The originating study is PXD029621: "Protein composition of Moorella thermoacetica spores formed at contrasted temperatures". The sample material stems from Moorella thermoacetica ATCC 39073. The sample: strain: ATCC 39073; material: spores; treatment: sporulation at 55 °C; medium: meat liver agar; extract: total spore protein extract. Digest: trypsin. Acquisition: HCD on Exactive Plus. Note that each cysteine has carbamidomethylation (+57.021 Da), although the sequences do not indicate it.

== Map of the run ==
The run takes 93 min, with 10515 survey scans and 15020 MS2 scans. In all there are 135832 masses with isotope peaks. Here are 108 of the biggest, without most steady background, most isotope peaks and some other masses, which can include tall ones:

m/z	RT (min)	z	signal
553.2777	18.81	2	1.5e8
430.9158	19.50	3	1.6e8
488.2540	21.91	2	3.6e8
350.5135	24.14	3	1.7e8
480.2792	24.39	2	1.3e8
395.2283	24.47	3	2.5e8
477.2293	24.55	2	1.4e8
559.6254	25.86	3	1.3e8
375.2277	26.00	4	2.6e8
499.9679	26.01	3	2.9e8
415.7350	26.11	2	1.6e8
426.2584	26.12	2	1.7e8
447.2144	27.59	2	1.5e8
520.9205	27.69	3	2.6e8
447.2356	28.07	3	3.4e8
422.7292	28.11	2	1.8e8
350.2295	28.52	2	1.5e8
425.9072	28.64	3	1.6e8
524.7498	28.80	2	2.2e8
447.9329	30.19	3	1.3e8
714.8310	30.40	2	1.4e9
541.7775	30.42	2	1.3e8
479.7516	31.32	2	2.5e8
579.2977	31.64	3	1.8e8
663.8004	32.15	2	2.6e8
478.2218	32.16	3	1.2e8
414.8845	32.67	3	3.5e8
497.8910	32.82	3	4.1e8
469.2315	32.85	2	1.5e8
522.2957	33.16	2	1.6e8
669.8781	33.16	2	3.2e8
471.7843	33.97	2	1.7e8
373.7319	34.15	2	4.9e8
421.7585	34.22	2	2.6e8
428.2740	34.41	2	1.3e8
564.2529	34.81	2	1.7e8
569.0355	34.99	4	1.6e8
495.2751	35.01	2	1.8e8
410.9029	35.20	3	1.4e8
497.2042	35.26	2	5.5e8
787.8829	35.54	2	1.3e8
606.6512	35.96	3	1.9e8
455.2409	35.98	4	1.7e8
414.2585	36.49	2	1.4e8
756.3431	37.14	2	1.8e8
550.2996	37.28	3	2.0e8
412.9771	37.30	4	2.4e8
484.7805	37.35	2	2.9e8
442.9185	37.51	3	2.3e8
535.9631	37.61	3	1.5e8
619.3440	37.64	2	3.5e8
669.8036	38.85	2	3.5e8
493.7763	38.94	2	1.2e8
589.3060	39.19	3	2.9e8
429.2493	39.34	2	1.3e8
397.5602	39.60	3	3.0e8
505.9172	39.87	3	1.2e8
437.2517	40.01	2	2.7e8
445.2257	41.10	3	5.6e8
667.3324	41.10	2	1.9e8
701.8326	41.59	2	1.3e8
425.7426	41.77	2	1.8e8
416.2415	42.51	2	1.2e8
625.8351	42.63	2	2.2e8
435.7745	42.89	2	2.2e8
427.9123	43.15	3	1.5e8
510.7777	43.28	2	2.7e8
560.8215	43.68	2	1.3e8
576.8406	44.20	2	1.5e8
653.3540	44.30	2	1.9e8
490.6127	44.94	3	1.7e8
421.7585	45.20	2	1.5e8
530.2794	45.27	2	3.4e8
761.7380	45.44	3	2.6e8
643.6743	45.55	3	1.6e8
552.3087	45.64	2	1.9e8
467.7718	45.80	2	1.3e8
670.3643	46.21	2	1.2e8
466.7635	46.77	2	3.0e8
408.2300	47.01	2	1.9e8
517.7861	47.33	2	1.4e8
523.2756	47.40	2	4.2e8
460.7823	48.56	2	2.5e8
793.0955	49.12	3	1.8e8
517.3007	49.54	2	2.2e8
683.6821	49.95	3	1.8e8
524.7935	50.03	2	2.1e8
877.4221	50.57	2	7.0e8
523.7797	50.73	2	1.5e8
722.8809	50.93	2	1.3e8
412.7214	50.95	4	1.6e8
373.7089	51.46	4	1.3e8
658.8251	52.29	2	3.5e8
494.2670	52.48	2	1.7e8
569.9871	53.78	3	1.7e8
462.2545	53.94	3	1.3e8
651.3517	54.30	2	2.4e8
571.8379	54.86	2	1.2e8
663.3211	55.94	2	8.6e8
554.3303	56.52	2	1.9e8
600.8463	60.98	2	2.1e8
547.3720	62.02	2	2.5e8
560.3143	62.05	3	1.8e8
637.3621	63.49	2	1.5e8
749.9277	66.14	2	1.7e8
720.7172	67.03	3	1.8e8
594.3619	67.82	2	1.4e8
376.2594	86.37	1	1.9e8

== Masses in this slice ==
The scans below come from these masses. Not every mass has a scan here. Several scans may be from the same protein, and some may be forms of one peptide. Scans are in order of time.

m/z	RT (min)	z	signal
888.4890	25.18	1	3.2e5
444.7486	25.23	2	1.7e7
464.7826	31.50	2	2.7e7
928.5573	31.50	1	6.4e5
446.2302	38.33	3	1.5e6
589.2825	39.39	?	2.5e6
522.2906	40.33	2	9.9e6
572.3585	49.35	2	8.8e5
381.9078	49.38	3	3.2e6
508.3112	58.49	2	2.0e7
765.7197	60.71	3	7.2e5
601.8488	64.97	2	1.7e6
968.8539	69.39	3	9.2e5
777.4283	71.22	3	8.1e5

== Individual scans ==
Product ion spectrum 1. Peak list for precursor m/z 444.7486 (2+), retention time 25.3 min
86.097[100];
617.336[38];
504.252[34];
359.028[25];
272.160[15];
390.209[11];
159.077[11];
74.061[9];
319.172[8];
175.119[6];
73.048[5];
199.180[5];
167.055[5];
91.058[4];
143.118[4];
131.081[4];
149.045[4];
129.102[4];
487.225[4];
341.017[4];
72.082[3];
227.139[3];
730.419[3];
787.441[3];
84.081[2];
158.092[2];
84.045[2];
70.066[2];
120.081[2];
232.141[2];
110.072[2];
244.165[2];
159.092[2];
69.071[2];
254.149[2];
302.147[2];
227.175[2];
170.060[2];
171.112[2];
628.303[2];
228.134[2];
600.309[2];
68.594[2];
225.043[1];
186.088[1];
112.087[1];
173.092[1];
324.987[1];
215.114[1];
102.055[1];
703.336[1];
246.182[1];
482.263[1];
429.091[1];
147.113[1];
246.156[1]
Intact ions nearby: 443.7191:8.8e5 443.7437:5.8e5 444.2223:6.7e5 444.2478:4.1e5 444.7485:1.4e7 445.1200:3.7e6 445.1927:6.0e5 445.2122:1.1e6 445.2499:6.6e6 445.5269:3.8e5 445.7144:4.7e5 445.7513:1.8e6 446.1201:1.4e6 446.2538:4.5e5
Hits: {"TGILNASGR": 0.99}
What each peak is:
  74.061 a1
  86.097 imm. L/I
  112.087 imm. R-NH3
  131.081 a2
  143.118 int GI-CO
  158.092 y1-NH3
  159.077 b2
  171.112 int GI
  175.119 y1
  186.088 int NA
  199.180 int IL-CO
  215.114 y2-NH3
  227.175 int IL
  228.134 int LN
  232.141 y2
  244.165 a3
  254.149 b3-H2O
  272.160 b3
  302.147 y3-NH3
  319.172 y3
  390.209 y4
  482.263 b5-NH3
  487.225 y5-NH3
  504.252 y5
  600.309 y6-NH3
  617.336 y6
  730.419 y7
  787.441 y8

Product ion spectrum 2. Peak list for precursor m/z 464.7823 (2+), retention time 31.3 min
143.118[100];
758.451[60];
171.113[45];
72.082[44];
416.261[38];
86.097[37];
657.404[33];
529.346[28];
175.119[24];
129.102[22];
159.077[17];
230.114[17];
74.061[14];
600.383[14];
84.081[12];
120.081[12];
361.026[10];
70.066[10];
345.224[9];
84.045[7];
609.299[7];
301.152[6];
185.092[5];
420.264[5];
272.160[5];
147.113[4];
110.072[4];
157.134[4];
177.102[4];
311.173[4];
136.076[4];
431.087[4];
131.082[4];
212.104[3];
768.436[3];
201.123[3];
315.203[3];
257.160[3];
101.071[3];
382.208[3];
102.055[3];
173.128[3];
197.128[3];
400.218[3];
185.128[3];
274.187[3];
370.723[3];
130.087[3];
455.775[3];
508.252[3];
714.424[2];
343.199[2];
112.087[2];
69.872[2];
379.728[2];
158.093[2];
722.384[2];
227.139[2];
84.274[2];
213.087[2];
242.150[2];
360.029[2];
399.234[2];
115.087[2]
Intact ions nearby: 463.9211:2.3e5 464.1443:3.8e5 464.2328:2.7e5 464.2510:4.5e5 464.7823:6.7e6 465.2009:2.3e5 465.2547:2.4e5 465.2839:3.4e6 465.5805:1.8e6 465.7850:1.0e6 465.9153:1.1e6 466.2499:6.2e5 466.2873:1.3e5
Hits: {"AVTGAIAAVR": 0.99}
What each peak is:
  72.082 imm. V
  74.061 imm. T
  86.097 imm. L/I
  112.087 imm. R-NH3
  131.082 int TG-CO
  143.118 a2
  157.134 int AI-CO
  158.093 y1-NH3
  159.077 int TG
  171.113 b2
  173.128 int VT-CO
  175.119 y1
  185.128 int AI
  201.123 int VT
  212.104 int TGA-H2O
  230.114 int TGA
  242.150 int GAI
  257.160 y2-NH3
  272.160 b3
  274.187 y2
  311.173 b4-H2O
  343.199 int TGAI
  345.224 y3
  370.723 y8-H2O^2
  379.728 y8^2
  382.208 b5-H2O
  399.234 y4-NH3
  400.218 b5
  416.261 y4
  455.775 p-H2O^2
  529.346 y5
  600.383 y6
  657.404 y7
  758.451 y8

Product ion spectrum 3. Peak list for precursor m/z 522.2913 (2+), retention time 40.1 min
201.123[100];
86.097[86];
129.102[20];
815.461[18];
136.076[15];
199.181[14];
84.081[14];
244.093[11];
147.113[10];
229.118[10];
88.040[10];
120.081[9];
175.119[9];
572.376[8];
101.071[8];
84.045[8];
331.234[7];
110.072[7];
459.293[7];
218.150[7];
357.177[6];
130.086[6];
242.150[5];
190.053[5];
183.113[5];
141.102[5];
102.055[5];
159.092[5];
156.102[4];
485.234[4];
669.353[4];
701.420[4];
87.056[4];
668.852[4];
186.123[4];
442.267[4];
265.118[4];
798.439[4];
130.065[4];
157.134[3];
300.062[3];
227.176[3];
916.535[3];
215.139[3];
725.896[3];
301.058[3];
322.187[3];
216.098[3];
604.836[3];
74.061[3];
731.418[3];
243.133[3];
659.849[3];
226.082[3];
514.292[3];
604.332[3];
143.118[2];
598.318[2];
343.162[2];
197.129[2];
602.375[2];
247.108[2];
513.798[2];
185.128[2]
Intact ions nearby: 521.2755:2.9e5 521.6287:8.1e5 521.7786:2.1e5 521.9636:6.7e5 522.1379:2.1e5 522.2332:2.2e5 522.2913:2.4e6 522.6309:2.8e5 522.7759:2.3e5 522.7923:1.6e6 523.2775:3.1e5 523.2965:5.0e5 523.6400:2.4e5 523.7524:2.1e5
Hits: {"DINEIQLAK": 0.99}
What each peak is:
  84.045 imm. E-H2O
  84.081 imm. K-NH3
  86.097 imm. L/I
  87.056 imm. N
  88.040 a1
  101.071 imm. Q
  102.055 imm. E
  129.102 y1-H2O
  130.086 y1-NH3
  147.113 y1
  157.134 int LA-CO
  185.128 int LA
  201.123 a2
  215.139 int EI-CO
  216.098 int NE-CO
  218.150 y2
  226.082 int NE-H2O
  229.118 b2
  242.150 int IQ
  243.133 int EI
  244.093 int NE
  331.234 y3
  343.162 b3
  357.177 int INE
  442.267 y4-NH3
  459.293 y4
  485.234 int NEIQ
  572.376 y5
  701.420 y6
  798.439 y7-NH3
  815.461 y7

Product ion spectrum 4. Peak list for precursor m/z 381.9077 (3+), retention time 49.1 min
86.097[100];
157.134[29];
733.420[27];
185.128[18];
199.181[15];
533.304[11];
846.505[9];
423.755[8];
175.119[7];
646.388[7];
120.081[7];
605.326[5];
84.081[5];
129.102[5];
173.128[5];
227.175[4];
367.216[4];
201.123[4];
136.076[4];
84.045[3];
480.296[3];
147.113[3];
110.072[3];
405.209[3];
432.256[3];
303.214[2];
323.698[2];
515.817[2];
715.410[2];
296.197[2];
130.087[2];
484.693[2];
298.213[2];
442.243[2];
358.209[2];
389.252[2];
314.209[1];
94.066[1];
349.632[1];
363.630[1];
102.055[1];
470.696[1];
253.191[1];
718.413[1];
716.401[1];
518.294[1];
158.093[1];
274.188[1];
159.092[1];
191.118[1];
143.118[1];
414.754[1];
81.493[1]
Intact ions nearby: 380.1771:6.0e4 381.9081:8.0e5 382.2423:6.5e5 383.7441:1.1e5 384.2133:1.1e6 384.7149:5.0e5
Hits: {"LALLSLTERK": 0.99}
What each peak is:
  84.045 imm. E-H2O
  84.081 imm. K-NH3
  86.097 imm. L/I
  102.055 imm. E
  129.102 y1-H2O
  130.087 y1-NH3
  147.113 y1
  157.134 a2
  173.128 int LS-CO
  185.128 b2
  199.181 int LL-CO
  201.123 int LS
  227.175 int LL
  296.197 int LLS-H2O
  298.213 b3
  303.214 y2
  314.209 int LLS
  323.698 y5^2
  358.209 y6-H2O^2
  367.216 y6^2
  414.754 y7-H2O^2
  423.755 y7^2
  432.256 y3
  480.296 y8^2
  515.817 y9^2
  533.304 y4
  646.388 y5
  715.410 y6-H2O
  716.401 y6-NH3
  733.420 y6
  846.505 y7

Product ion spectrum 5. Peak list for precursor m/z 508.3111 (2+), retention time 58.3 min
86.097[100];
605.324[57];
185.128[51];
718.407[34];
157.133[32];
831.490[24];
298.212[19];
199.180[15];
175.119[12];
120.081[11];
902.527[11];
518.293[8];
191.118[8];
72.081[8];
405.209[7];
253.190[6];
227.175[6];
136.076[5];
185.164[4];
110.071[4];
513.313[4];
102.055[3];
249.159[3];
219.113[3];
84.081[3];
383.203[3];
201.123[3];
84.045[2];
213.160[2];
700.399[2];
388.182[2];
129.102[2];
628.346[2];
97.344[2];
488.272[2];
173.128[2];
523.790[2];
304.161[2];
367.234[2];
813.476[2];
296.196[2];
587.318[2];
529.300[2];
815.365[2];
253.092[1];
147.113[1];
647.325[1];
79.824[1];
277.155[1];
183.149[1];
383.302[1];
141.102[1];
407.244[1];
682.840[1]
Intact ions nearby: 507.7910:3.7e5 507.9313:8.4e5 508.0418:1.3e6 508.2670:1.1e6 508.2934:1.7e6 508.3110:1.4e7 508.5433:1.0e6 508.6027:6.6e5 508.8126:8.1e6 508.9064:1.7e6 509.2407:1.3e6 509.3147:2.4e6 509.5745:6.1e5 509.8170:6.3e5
Compared with scan 4, the neutral mass is about 128.09 Da lighter. The peaks in common include that scan's b2 and b3. Moved by the same mass: scan 4's y2 to 175.119 (y1 here), y3 to 304.161 (y2 here), y4 to 405.209 (y3 here), y5 to 518.293 (y4 here), y6 to 605.324 (y5 here).
Hits: {"LALLSLTER": 0.99}
What each peak is:
  84.045 imm. E-H2O
  86.097 imm. L/I
  102.055 imm. E
  157.133 a2
  173.128 int LS-CO
  175.119 y1
  185.128 b2
  199.180 int LL-CO
  201.123 int LS
  227.175 int LL
  298.212 b3
  304.161 y2
  388.182 y3-NH3
  405.209 y3
  407.244 y7-H2O^2
  518.293 y4
  587.318 y5-H2O
  605.324 y5
  700.399 y6-H2O
  718.407 y6
  813.476 y7-H2O
  831.490 y7
  902.527 y8

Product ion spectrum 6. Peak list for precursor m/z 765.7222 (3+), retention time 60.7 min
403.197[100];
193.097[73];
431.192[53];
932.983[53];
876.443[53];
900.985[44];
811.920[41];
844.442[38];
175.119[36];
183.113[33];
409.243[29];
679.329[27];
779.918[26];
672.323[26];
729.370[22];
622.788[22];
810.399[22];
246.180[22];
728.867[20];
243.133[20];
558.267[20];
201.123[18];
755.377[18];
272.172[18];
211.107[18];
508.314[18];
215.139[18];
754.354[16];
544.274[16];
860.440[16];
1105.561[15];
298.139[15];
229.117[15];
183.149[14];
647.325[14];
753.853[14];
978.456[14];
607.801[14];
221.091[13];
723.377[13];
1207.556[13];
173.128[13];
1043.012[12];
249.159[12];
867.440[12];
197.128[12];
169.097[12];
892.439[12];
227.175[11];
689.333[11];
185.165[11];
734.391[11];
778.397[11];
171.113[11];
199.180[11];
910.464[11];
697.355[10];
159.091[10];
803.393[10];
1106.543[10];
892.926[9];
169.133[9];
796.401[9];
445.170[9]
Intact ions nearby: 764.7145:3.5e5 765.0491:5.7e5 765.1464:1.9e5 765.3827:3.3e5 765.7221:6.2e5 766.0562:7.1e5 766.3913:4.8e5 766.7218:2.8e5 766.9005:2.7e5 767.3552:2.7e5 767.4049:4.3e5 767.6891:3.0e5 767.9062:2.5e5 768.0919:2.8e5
Hits: {"(-17.03)-QVGYLELM(+15.99)TRPSFHEVYVK": 0.70, "(-17.03)-QVGYIELM(+15.99)TRPSFHEVYVK": 0.30}
What each peak is, assuming the first:
  183.113 a2
  193.097 b2-H2O
  211.107 b2
  246.180 y2
  403.197 a4
  409.243 y3
  431.192 b4
  508.314 y4
  544.274 b5
  679.329 b12-NH3^2
  723.377 y12-CH4SO^2
  755.377 y12^2
  779.918 y13-CH4SO^2
  811.920 y13^2
  844.442 y14-CH4SO^2
  867.440 y14-H2O^2
  876.443 y14^2
  900.985 y15-CH4SO^2
  932.983 y15^2
  1105.561 y9

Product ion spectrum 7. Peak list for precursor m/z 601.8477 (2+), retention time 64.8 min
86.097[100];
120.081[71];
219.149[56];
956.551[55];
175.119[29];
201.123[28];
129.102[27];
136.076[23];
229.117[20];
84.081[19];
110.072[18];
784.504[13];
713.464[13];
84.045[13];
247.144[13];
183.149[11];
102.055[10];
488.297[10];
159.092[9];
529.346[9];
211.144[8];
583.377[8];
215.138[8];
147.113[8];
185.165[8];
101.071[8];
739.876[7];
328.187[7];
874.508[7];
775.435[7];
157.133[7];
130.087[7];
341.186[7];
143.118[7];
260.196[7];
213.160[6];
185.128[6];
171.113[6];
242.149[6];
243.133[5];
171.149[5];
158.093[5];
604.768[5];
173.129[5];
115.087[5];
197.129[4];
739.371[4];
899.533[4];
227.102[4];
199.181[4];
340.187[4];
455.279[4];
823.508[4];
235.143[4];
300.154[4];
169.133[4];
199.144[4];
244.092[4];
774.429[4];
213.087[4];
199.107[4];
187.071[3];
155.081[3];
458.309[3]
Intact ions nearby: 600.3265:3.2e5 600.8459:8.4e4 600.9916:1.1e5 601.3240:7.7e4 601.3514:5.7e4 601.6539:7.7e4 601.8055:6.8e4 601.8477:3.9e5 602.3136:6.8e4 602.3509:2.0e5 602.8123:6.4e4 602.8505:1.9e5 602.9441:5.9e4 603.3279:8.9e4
Hits: {"FVGDAIAAVIAR": 0.99}
What each peak is:
  86.097 imm. L/I
  120.081 imm. F
  143.118 int AV-CO
  157.133 int AI-CO
  158.093 y1-NH3
  171.113 int AV
  175.119 y1
  185.128 int AI
  185.165 int VI-CO
  187.071 int DA
  213.160 int VI
  219.149 a2
  242.149 int AAV
  244.092 int GDA
  247.144 b2
  300.154 int DAI
  458.309 y4
  529.346 y5
  713.464 y7
  784.504 y8
  899.533 y9
  956.551 y10

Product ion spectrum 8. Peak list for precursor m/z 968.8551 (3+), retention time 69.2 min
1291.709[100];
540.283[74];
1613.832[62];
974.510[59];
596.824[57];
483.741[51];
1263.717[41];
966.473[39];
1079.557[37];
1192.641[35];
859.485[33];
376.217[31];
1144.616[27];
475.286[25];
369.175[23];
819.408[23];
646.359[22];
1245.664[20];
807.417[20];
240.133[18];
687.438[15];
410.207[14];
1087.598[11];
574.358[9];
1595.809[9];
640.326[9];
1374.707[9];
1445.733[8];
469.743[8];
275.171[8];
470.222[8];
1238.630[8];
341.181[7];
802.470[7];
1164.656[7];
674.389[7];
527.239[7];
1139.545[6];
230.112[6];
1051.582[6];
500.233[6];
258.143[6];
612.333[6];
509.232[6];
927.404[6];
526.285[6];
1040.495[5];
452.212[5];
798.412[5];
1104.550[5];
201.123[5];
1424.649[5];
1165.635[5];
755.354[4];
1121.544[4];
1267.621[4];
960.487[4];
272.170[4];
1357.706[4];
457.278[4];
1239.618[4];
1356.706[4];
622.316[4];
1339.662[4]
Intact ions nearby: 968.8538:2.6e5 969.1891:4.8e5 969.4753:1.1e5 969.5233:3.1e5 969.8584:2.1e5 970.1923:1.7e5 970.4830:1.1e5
Hits: {"RPAGGGPPEFLLVPAAETGIDGDLVVTQK": 0.99}
What each peak is:
  201.123 int VT
  230.112 int TQ
  240.133 int PAA
  258.143 y2-NH3
  275.171 y2
  369.175 int PAAE
  376.217 y3
  410.207 b9^2
  457.278 y4-H2O
  470.222 int PAAET
  475.286 y4
  483.741 b10^2
  540.283 b11^2
  574.358 y5
  596.824 b12^2
  646.359 b13^2
  687.438 y6
  798.412 y16-H2O^2
  802.470 y7
  807.417 y16^2
  819.408 b9
  859.485 y8
  966.473 b10
  974.510 y9
  1079.557 b11
  1087.598 y10
  1144.616 y11
  1192.641 b12
  1245.664 y12
  1263.717 a13
  1291.709 b13
  1356.706 y13-H2O
  1357.706 y13-H2O M+1
  1374.707 y13
  1445.733 y14
  1595.809 y16-H2O
  1613.832 y16

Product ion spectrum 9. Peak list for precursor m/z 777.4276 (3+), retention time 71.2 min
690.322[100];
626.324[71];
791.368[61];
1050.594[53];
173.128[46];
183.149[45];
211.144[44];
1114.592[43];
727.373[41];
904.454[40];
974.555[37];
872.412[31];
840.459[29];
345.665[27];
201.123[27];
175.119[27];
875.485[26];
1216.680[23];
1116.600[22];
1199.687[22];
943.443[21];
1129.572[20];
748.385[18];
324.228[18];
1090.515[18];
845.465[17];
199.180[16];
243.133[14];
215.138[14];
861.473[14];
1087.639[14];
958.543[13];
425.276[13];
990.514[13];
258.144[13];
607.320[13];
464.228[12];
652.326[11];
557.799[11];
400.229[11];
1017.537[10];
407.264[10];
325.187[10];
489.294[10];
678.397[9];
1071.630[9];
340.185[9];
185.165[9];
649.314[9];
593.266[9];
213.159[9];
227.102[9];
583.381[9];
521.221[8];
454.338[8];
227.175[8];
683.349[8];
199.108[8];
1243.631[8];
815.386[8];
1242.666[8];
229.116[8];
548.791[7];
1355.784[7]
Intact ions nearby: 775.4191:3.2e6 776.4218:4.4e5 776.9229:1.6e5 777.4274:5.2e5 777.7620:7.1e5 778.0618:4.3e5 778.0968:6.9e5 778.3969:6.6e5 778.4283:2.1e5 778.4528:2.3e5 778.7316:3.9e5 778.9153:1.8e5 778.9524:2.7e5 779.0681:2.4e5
Hits: {"LIKVEYEVLEPLLTPEAAM(+15.99)R": 0.99}
What each peak is:
  175.119 y1
  199.180 a2
  227.175 b2
  324.228 int PLL
  340.185 int LEP
  345.665 y6^2
  400.229 y4-CH4SO
  425.276 int PLLT
  454.338 b4
  464.228 y4
  521.221 int VEYE
  548.791 y10-H2O^2
  557.799 y10^2
  583.381 b5
  593.266 y5
  626.324 y6-CH4SO
  690.322 y6
  727.373 y7-CH4SO
  791.368 y7
  840.459 y8-CH4SO
  875.485 b7
  904.454 y8
  974.555 b8
  1017.537 y9
  1050.594 y10-CH4SO
  1087.639 b9
  1114.592 y10
  1216.680 b10
  1243.631 y11
Further peaks fit a co-eluting peptide: TVAELGTKAEEIFAGYYDVQK, charge 3, m/z 778.06; its peaks: b2 201.123, y5 652.326, y7 872.412, y9 1090.515, b11 1129.572

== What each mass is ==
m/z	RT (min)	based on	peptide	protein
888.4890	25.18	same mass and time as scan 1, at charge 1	TGILNASGR	Ferredoxin (Q2RGN5)
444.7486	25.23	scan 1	TGILNASGR	Ferredoxin (Q2RGN5)
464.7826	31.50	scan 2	AVTGAIAAVR	Ferredoxin (Q2RGN5)
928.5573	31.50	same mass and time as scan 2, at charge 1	AVTGAIAAVR	Ferredoxin (Q2RGN5)
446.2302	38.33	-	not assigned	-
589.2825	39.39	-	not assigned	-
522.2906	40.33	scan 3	DINEIQLAK	Ferredoxin (Q2RGN5)
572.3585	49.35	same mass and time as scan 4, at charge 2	LALLSLTERK	Ferredoxin (Q2RGN5)
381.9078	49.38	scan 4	LALLSLTERK	Ferredoxin (Q2RGN5)
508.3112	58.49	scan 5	LALLSLTER	Ferredoxin (Q2RGN5)
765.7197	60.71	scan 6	(-17.03)-QVGYLELM(+15.99)TRPSFHEVYVK (I or L uncertain)	Ferredoxin (Q2RGN5)
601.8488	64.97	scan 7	FVGDAIAAVIAR	Xanthine dehydrogenase, molybdenum binding subunit apoprotein (Q2RH31)
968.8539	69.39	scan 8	RPAGGGPPEFLLVPAAETGIDGDLVVTQK	Ferredoxin (Q2RGN5)
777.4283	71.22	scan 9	LIKVEYEVLEPLLTPEAAM(+15.99)R	Xanthine dehydrogenase, molybdenum binding subunit apoprotein (Q2RH31)

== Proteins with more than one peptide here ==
- Scans 1, 2, 3, 4, 5, 6 and 8: 7 peptides of Ferredoxin (Moth_2112, Q2RGN5). These scans cover residues 406-415, 451-459, 469-506, 572-581 and 589-607 of its 612 residues.
- Scans 7 and 9: 2 peptides of Xanthine dehydrogenase, molybdenum binding subunit apoprotein (Moth_1960, Q2RH31). These scans cover residues 105-116 and 127-146 of its 763 residues.